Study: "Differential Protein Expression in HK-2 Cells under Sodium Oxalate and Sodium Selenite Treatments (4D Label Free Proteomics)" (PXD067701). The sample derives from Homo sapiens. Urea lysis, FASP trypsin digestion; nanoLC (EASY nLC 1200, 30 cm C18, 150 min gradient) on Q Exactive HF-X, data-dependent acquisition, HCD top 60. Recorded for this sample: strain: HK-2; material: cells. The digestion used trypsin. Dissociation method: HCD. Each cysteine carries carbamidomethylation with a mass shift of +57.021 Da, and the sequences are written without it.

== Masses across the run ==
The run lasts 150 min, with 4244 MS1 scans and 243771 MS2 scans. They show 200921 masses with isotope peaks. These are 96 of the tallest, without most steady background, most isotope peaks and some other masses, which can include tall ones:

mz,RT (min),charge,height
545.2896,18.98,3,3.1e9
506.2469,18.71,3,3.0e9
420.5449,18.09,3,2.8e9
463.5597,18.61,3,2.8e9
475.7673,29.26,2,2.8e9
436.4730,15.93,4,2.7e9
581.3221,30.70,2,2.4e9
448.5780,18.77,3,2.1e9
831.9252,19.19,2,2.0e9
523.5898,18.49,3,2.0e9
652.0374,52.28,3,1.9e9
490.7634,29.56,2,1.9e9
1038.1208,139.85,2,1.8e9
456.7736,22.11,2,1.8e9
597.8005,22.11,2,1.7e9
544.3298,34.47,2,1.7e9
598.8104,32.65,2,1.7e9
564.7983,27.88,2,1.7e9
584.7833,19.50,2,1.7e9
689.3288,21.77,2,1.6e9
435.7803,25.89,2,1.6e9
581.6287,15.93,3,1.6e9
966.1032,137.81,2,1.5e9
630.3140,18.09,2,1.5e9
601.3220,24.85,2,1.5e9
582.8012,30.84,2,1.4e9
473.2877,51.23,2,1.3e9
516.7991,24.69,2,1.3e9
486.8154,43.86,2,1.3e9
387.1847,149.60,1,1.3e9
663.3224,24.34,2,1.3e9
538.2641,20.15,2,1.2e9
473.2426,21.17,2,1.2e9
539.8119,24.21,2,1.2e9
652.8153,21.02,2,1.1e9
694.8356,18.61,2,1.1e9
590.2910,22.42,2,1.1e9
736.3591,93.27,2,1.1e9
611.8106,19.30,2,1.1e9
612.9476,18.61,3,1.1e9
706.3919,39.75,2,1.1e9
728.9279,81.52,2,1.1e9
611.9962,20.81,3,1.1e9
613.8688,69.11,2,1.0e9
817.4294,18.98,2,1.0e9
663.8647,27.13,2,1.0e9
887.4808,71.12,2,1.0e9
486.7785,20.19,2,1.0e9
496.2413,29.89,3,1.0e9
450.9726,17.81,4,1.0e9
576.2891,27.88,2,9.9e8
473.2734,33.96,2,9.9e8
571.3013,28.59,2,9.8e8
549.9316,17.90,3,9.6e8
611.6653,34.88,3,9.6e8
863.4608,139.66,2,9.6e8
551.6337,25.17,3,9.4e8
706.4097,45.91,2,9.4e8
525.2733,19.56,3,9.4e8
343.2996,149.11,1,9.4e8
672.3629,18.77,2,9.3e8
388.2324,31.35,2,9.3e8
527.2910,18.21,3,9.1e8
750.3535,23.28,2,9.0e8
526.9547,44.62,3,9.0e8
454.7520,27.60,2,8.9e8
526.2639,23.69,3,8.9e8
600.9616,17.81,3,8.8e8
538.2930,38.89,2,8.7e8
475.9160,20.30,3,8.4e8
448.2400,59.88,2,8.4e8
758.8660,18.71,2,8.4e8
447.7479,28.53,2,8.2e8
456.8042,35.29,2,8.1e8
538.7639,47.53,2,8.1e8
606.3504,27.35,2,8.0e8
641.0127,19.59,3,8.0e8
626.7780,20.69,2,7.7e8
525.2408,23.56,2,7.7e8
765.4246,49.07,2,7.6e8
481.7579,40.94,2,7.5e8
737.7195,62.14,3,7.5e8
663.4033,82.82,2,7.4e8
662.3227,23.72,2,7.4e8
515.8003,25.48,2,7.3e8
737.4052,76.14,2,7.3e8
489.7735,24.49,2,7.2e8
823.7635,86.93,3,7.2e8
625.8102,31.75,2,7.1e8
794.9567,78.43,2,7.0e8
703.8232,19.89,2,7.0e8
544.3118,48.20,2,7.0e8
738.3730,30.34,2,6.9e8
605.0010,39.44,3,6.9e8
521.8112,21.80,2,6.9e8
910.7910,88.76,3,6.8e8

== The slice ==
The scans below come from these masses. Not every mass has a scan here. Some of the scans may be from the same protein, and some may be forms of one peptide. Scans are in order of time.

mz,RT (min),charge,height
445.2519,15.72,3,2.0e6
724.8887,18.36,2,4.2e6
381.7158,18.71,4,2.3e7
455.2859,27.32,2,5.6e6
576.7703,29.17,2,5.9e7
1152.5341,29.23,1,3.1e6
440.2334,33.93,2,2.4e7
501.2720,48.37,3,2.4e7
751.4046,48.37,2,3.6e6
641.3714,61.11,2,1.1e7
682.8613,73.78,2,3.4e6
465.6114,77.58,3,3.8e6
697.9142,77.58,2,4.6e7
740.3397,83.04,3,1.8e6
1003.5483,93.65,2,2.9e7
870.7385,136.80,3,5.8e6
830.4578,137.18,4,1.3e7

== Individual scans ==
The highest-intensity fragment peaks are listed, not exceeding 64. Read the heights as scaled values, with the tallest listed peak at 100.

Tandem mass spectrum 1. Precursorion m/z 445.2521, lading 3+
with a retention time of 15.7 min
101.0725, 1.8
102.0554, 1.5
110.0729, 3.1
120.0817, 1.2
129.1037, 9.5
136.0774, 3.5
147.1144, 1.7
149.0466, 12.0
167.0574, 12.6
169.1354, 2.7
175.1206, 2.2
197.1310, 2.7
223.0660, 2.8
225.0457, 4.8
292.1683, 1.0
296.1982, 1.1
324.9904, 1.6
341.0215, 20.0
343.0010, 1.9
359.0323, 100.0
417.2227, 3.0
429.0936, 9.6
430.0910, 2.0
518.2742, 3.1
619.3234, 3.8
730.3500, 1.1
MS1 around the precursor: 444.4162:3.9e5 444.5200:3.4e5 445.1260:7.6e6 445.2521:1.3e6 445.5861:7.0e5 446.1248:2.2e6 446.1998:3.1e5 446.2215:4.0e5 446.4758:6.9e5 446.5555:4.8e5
Assigned peaks: 101.0725 is immonium Q; 136.0774 is immonium Y; 175.1206 is y1; 292.1683 is b2; 417.2227 is y4; 518.2742 is y5; 619.3234 is y6; 730.3500 is y7-NH3
Suggested sequence: YKPVVQTTGNAR, probability 90%

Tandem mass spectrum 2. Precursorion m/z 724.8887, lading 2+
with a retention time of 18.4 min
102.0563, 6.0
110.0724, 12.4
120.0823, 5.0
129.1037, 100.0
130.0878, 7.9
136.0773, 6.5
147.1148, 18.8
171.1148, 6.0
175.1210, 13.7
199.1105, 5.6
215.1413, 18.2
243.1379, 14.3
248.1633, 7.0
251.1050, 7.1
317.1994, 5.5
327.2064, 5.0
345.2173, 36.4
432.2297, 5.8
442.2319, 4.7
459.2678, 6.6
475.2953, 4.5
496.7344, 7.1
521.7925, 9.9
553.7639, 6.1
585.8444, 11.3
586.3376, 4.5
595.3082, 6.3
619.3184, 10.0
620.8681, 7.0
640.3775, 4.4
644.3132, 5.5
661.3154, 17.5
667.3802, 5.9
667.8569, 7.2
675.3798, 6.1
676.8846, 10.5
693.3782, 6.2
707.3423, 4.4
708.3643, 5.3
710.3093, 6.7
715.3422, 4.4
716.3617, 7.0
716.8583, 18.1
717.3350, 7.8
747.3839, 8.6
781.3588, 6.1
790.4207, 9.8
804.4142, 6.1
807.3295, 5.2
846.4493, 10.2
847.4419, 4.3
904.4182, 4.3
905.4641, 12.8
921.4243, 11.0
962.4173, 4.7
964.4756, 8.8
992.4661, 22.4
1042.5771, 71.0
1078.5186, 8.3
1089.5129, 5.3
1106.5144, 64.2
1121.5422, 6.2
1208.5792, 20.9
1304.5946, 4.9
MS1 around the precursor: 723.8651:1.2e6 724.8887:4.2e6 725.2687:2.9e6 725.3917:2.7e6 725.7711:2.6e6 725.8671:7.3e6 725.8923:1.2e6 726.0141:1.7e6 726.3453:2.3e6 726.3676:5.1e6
Assigned peaks: 136.0773 is immonium Y; 175.1210 is y1; 251.1050 is a2; 327.2064 is VVQ internal; 521.7925 is y10 2+; 585.8444 is y11 2+; 619.3184 is y6; 747.3839 is y7; 846.4493 is y8; 1042.5771 is y10
Suggested sequence: N[+0.9840]YKPVVQTTGNAR, probability 98%

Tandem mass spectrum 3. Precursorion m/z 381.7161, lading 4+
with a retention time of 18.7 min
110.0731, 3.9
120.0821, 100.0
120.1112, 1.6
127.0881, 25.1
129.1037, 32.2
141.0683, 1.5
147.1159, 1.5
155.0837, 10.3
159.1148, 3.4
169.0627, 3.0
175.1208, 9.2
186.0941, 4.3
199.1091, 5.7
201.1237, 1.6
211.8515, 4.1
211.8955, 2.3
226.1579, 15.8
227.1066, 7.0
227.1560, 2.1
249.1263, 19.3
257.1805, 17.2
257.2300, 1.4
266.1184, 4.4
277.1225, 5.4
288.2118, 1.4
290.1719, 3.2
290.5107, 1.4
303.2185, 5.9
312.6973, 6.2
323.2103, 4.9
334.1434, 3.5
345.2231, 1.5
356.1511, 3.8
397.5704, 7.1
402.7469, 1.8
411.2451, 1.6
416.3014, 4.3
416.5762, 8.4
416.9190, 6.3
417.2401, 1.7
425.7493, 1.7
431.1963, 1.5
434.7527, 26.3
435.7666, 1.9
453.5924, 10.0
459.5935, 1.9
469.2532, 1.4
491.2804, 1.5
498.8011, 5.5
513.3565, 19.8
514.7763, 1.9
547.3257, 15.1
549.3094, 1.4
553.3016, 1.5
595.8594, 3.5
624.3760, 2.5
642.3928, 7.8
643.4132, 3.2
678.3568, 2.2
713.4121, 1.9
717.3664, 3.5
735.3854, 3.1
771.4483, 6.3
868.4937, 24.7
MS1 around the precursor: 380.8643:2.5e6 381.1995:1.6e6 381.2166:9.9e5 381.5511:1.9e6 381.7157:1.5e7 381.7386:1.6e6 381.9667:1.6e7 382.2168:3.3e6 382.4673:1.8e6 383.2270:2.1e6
Assigned peaks: 120.0821 is immonium F; 127.0881 is GP-CO internal; 155.0837 is GP internal; 175.1208 is y1; 199.1091 is PE-CO internal; 226.1579 is PK internal; 227.1066 is PE internal; 249.1263 is a2; 257.1805 is y4 2+; 277.1225 is b2; 290.1719 is y7 3+; 303.2185 is y2; 312.6973 is y5-H2O 2+; 323.2103 is PPK internal; 334.1434 is b3; 356.1511 is PEE internal; 397.5704 is y10 3+; 416.3014 is y3; 416.5762 is y11 3+; 425.7493 is y7-H2O 2+; 431.1963 is b4; 434.7527 is y7 2+; 459.5935 is y12 3+; 498.8011 is y8 2+; 513.3565 is y4; 547.3257 is y9 2+; 549.3094 is PPKPE internal; 595.8594 is y10 2+; 624.3760 is y5-H2O; 642.3928 is y5; 678.3568 is PPKPEE internal; 735.3854 is b7-H2O; 771.4483 is y6; 868.4937 is y7
Suggested sequence: FEGPPKPEEPLKR, probability 99%

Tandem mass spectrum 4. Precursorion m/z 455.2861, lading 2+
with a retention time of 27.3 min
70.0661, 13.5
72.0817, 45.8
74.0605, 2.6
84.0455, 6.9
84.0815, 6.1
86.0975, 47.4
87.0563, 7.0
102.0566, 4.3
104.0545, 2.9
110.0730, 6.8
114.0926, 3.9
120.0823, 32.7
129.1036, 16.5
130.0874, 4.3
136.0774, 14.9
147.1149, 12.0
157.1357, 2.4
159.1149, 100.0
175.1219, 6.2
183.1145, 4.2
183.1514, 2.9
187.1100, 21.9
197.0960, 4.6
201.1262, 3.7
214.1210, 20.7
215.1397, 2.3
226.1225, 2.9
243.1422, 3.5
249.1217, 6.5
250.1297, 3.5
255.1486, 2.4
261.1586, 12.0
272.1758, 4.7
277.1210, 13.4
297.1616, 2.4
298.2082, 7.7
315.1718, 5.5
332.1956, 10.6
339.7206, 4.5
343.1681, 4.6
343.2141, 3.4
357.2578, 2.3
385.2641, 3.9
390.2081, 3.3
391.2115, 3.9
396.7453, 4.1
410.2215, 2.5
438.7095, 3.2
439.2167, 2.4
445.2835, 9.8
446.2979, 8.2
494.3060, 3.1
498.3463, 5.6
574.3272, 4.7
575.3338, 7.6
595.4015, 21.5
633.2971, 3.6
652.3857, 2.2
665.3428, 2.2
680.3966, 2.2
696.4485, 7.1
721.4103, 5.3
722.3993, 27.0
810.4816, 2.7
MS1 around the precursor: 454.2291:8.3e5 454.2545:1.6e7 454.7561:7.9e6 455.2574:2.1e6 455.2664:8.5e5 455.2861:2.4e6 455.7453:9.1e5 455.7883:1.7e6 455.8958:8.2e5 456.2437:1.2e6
Assigned peaks: 70.0661 is immonium P; 72.0817 is immonium V; 74.0605 is immonium T; 86.0975 is immonium L/I; 87.0563 is immonium N; 175.1219 is y1; 197.0960 is b2-NH3; 214.1210 is b2; 255.1486 is y2-NH3; 272.1758 is y2; 297.1616 is b3-H2O; 298.2082 is y5 2+; 315.1718 is b3; 339.7206 is y6-H2O 2+; 385.2641 is y3; 396.7453 is y7-H2O 2+; 498.3463 is y4; 595.4015 is y5; 696.4485 is y6; 810.4816 is y7
Suggested sequence: VNTPILPR, probability 99%

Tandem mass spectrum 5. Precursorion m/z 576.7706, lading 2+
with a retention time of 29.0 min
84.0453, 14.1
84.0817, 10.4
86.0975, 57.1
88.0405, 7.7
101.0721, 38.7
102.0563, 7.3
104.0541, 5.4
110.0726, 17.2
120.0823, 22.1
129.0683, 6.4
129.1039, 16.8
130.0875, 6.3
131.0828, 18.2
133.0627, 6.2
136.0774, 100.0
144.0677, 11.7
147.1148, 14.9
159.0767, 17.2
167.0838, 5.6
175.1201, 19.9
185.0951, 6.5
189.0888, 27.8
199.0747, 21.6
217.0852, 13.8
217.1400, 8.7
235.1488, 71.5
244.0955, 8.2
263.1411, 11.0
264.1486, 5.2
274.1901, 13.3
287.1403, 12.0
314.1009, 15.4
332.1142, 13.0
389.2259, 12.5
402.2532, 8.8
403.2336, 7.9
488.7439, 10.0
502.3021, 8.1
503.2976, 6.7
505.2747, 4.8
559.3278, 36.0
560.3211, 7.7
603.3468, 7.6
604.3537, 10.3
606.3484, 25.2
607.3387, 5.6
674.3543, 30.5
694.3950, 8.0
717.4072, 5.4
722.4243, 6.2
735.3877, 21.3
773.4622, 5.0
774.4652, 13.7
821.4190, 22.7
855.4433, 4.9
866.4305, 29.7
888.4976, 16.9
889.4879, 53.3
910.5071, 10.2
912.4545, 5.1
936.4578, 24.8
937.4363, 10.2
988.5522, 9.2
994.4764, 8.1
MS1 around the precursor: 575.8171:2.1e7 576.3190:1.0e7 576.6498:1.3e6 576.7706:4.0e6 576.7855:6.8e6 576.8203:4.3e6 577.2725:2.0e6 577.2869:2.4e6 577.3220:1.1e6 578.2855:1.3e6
Assigned peaks: 84.0453 is immonium E-H2O; 88.0405 is a1; 102.0563 is immonium E; 120.0823 is immonium F; 175.1201 is y1; 189.0888 is a2; 199.0747 is b2-H2O; 217.0852 is b2; 274.1901 is y2; 314.1009 is b3-H2O; 332.1142 is b3; 403.2336 is y3; 502.3021 is y4; 559.3278 is y5; 674.3543 is y6; 821.4190 is y7; 936.4578 is y8
Suggested sequence: DTDFDGVEVR, probability 99%

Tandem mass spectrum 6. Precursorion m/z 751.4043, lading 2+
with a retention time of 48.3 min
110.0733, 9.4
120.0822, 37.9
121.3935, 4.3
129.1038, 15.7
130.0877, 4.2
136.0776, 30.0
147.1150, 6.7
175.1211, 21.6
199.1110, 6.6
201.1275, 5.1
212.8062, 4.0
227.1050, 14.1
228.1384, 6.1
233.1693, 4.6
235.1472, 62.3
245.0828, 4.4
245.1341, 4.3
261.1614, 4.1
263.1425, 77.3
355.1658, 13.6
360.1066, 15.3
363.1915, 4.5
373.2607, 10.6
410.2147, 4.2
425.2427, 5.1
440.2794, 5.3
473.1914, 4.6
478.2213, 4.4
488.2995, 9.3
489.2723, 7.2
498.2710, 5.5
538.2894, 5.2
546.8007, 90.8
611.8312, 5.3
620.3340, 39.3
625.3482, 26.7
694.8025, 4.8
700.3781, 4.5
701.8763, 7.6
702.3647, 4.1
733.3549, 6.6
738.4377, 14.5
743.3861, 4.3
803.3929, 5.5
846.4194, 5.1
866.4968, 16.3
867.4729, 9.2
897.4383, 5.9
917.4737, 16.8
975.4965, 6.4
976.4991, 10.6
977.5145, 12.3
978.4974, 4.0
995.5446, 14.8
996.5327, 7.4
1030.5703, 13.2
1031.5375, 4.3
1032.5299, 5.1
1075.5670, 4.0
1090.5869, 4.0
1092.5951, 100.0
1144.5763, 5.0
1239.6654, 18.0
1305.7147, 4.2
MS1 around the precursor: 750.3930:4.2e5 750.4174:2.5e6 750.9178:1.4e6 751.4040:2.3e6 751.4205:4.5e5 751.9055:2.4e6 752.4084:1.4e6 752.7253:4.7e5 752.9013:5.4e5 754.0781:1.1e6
Assigned peaks: 110.0733 is immonium H; 120.0822 is immonium F; 136.0776 is immonium Y; 175.1211 is y1; 199.1110 is PE-CO internal; 227.1050 is PE internal; 235.1472 is a2; 245.1341 is b2-H2O; 263.1425 is b2; 355.1658 is PEQ internal; 373.2607 is y3; 410.2147 is b3; 425.2427 is y7-NH3 2+; 489.2723 is y8-H2O 2+; 498.2710 is y8 2+; 538.2894 is y9-NH3 2+; 546.8007 is y9 2+; 620.3340 is y10 2+; 625.3482 is y5; 738.4377 is y6; 866.4968 is y7; 995.5446 is y8; 1075.5670 is y9-NH3; 1092.5951 is y9; 1239.6654 is y10
Suggested sequence: VYFPEQIHDVVR, probability 99%

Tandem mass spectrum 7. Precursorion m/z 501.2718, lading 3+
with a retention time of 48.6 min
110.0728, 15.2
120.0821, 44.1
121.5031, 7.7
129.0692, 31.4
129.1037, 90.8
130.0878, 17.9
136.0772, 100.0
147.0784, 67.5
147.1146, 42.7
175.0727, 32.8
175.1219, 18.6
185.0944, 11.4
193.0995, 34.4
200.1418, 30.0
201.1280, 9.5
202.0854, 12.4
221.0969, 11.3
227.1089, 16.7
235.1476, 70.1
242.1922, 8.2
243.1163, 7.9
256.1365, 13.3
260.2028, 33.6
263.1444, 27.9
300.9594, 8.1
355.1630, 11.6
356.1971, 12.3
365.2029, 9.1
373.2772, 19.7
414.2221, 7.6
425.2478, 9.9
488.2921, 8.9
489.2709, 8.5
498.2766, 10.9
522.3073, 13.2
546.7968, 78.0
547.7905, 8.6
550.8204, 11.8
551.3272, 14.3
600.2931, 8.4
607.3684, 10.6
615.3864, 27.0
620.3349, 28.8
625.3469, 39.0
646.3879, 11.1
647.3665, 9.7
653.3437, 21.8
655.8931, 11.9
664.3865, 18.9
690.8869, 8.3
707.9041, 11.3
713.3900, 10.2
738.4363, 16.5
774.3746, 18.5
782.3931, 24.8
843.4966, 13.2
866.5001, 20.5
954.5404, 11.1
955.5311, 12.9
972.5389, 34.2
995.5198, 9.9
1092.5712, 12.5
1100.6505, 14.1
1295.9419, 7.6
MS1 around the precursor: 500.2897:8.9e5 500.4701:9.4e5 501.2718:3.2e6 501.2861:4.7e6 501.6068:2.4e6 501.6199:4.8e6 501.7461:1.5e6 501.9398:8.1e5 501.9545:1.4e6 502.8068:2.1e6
The same neutral mass as scan 6, in a different charge state and at about the same time. Recurring here: scan 6's y1, y5, y6, y7, y8 2+, y9, y9 2+ and y10 2+.
Assigned peaks: 110.0728 is immonium H; 120.0821 is immonium F; 136.0772 is immonium Y; 175.1219 is y1; 235.1476 is a2; 263.1444 is b2; 355.1630 is PEQ internal; 488.2921 is y4; 489.2709 is y8-H2O 2+; 498.2766 is y8 2+; 546.7968 is y9 2+; 620.3349 is y10 2+; 625.3469 is y5; 738.4363 is y6; 866.5001 is y7; 995.5198 is y8; 1092.5712 is y9
Suggested sequence: VYFPEQIHDVVR, probability 99%

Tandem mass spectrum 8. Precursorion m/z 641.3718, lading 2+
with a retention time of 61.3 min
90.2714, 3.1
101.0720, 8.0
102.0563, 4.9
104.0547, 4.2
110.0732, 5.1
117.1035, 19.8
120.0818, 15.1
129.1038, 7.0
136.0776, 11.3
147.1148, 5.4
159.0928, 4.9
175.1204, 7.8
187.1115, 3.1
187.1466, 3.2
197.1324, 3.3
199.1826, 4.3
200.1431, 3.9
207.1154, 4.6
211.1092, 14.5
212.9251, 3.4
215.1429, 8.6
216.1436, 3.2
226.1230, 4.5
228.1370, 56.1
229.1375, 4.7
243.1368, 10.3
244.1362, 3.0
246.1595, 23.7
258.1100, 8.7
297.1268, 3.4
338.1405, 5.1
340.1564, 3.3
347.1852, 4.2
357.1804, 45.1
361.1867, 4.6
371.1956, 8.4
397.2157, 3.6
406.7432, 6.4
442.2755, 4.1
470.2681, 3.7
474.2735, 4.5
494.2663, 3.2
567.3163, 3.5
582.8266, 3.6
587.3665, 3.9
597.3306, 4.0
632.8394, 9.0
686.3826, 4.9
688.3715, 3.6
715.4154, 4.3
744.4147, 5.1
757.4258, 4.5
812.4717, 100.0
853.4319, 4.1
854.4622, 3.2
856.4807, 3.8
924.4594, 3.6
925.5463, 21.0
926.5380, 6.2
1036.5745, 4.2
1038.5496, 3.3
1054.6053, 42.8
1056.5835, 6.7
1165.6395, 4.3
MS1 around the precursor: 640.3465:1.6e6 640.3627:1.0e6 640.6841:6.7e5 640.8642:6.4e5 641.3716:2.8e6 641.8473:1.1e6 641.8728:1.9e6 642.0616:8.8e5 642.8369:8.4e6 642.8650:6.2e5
Assigned peaks: 101.0720 is immonium Q; 102.0563 is immonium E; 175.1204 is y1; 200.1431 is a2; 211.1092 is b2-NH3; 215.1429 is EL-CO internal; 216.1436 is EL-CO internal iso1; 226.1230 is PQ internal; 228.1370 is b2; 243.1368 is EL internal; 246.1595 is y2; 258.1100 is QE internal; 340.1564 is b3-NH3; 357.1804 is b3; 361.1867 is y3; 371.1956 is QEL internal; 406.7432 is y7 2+; 470.2681 is b4; 474.2735 is y4; 567.3163 is b5; 582.8266 is y10-H2O 2+; 587.3665 is y5; 715.4154 is y6; 812.4717 is y7; 925.5463 is y8; 1036.5745 is b9; 1054.6053 is y9; 1165.6395 is y10-NH3
Suggested sequence: VQELPQLLDAR, probability 99%

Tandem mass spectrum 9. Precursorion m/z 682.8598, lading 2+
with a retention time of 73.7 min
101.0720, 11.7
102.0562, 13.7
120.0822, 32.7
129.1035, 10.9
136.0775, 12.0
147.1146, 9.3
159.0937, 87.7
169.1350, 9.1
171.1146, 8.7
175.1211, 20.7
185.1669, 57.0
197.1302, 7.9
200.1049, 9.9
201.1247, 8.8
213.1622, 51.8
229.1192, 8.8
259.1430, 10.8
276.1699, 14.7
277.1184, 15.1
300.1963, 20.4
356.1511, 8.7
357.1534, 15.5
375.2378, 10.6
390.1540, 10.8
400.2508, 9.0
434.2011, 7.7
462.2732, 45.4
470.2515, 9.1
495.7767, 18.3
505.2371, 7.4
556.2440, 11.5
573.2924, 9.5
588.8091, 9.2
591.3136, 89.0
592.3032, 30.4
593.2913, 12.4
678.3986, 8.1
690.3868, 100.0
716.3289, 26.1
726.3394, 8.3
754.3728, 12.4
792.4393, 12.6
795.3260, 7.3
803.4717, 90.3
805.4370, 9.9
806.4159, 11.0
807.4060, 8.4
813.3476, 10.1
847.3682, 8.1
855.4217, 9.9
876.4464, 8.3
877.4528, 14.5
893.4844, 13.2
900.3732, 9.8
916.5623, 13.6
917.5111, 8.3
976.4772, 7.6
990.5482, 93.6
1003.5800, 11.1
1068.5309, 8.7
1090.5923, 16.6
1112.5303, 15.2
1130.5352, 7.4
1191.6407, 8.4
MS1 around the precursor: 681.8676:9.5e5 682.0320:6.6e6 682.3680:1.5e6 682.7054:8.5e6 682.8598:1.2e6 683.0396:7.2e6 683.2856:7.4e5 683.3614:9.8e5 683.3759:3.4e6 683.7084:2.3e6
Assigned peaks: 120.0822 is immonium F; 159.0937 is immonium W; 175.1211 is y1; 357.1534 is b3-H2O; 495.7767 is y9 2+; 588.8091 is y10 2+; 678.3986 is y6; 792.4393 is y7; 876.4464 is y8-NH3; 893.4844 is y8; 990.5482 is y9
Suggested sequence: TSWPTNFSVGIR, probability 99%

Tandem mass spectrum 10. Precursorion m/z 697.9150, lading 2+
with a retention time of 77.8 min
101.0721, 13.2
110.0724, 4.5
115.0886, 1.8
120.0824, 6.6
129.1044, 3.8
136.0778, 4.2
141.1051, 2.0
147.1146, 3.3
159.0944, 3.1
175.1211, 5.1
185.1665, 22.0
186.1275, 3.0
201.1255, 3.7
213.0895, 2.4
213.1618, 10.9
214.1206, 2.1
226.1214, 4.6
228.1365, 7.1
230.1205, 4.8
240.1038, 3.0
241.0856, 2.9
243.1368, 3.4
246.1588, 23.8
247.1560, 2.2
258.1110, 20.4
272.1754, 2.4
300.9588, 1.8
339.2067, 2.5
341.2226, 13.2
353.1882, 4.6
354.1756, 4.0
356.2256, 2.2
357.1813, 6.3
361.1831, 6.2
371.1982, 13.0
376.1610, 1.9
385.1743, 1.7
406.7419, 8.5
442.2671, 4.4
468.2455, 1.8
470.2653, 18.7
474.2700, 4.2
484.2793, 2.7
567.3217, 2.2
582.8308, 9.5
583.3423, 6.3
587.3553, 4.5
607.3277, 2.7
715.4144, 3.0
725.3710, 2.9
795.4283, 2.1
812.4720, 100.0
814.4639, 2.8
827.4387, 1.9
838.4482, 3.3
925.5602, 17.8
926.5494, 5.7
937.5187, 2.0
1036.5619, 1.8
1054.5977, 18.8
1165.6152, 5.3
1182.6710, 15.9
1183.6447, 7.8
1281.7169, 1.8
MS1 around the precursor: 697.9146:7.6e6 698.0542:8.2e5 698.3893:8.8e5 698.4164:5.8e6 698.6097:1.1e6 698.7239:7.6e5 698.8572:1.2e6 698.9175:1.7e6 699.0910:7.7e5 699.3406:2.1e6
Against scan 8, this peptide measures about 113.09 Da heavier. Recurring here: that scan's y3, y4, y5, y6, y7, y7 2+, y8 and y9. Shifted by that mass: scan 8's b2 to 341.2226 (b3 here), b3 to 470.2653 (b4 here), b4 to 583.3423 (b5 here).
Assigned peaks: 101.0721 is immonium Q; 175.1211 is y1; 185.1665 is a2; 213.1618 is b2; 226.1214 is PQ internal; 228.1365 is VQ internal; 243.1368 is EL internal; 246.1588 is y2; 258.1110 is QE internal; 339.2067 is LPQ internal; 341.2226 is b3; 353.1882 is QEL-H2O internal; 357.1813 is VQE internal; 361.1831 is y3; 371.1982 is QEL internal; 406.7419 is y7 2+; 442.2671 is a4; 470.2653 is b4; 474.2700 is y4; 567.3217 is PQLLD internal; 582.8308 is y10-H2O 2+; 583.3423 is b5; 587.3553 is y5; 715.4144 is y6; 795.4283 is y7-NH3; 812.4720 is y7; 925.5602 is y8; 1054.5977 is y9; 1165.6152 is y10-NH3; 1182.6710 is y10; 1281.7169 is y11
Suggested sequence: IVQELPQLLDAR, probability 99%

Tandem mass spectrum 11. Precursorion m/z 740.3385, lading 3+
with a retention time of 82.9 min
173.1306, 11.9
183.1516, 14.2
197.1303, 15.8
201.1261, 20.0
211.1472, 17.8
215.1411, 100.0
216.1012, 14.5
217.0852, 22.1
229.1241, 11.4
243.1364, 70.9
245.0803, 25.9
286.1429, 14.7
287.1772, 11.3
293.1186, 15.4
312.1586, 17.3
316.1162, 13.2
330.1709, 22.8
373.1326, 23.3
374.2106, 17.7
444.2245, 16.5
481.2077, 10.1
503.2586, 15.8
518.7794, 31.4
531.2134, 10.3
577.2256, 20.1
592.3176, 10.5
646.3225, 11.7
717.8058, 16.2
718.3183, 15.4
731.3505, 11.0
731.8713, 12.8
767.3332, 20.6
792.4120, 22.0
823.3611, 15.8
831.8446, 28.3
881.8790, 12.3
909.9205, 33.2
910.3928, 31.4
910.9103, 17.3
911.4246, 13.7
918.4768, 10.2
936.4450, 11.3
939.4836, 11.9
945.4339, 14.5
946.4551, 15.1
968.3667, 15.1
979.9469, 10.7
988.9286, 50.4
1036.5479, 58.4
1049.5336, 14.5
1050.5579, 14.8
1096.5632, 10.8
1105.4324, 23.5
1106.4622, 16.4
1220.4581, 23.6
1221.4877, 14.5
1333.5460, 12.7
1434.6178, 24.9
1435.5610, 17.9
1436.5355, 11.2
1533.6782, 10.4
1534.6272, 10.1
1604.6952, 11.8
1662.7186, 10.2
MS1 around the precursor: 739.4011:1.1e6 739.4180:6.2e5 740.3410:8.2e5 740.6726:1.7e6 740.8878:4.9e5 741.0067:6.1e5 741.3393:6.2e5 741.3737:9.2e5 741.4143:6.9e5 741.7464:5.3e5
Assigned peaks: 215.1411 is a2; 216.1012 is SAG internal; 243.1364 is b2; 286.1429 is GVE internal; 312.1586 is b3-H2O; 330.1709 is b3; 373.1326 is y3; 577.2256 is y5; 717.8058 is y12 2+; 767.3332 is y13 2+; 831.8446 is y14 2+; 968.3667 is y8; 988.9286 is y18 2+; 1096.5632 is b11-H2O; 1105.4324 is y9; 1220.4581 is y10; 1333.5460 is y11; 1533.6782 is y13; 1662.7186 is y14
Suggested sequence: LESAGVEVTLDHFEDGFHGC, probability 99%

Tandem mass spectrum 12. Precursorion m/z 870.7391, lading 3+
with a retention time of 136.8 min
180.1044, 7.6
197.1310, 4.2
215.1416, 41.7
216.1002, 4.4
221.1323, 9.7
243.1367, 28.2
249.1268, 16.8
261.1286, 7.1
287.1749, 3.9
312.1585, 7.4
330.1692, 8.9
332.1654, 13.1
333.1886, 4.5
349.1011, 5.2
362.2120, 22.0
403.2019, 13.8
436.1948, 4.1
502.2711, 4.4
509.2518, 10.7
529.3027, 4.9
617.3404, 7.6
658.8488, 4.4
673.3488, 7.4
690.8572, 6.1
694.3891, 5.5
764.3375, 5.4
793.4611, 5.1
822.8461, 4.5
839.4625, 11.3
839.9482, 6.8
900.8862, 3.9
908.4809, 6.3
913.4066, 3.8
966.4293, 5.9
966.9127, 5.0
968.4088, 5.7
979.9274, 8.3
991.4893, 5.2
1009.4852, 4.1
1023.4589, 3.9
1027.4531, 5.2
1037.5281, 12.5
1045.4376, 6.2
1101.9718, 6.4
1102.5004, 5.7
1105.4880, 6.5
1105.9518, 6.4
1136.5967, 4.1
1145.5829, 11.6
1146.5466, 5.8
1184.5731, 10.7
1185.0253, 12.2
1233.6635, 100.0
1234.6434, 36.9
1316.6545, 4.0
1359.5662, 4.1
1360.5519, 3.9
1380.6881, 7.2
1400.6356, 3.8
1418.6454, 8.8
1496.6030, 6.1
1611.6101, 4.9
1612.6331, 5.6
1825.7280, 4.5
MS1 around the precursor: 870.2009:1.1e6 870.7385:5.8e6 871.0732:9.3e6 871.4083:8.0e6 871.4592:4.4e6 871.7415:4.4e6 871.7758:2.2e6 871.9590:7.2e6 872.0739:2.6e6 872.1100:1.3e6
Relative to scan 11, this peptide measures about 391.20 Da heavier. The peaks in common include scan 11's b2 and b3. Moved by the same mass, divided by the ion's charge: scan 11's y5 to 968.4088 (y8 here), y8 to 1359.5662 (y11 here), y9 to 1496.6030 (y12 here), y14 2+ to 1027.4531 (y17 2+ here).
Assigned peaks: 215.1416 is a2; 216.1002 is SAG internal; 243.1367 is b2; 312.1585 is b3-H2O; 330.1692 is b3; 349.1011 is GCM internal; 968.4088 is y8; 1027.4531 is y17 2+; 1105.4880 is y19 2+; 1359.5662 is y11; 1380.6881 is b13-H2O; 1496.6030 is y12; 1611.6101 is y13
Suggested sequence: LESAGVEVTLDHFEDGFHGCMIF, probability 90%

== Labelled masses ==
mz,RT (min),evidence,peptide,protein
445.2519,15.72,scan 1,YKPVVQTTGNAR,NCEH1
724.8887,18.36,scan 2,N[+0.9840]YKPVVQTTGNAR,NCEH1
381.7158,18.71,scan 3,FEGPPKPEEPLKR,NCEH1
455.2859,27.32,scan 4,VNTPILPR,NCEH1
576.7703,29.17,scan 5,DTDFDGVEVR,NCEH1
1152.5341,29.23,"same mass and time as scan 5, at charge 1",DTDFDGVEVR,NCEH1
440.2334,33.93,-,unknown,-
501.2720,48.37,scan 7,VYFPEQIHDVVR,NCEH1
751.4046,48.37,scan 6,VYFPEQIHDVVR,NCEH1
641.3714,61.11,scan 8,VQELPQLLDAR,NCEH1
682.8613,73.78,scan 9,TSWPTNFSVGIR,NCEH1
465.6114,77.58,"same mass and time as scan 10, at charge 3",IVQELPQLLDAR,NCEH1
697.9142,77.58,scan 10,IVQELPQLLDAR,NCEH1
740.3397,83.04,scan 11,LESAGVEVTLDHFEDGFHGC,NCEH1
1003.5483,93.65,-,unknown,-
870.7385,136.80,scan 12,LESAGVEVTLDHFEDGFHGCMIF,NCEH1
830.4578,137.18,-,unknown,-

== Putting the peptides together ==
- Scans 1, 2, 3, 4, 5, 6, 7, 8, 9, 10, 11 and 12: 11 peptides of Neutral cholesterol ester hydrolase 1 (NCEH1, Q6PIU2). These scans cover residues 84-93, 95-107, 153-164, 238-245, 299-323 and 361-395 of its 408 residues.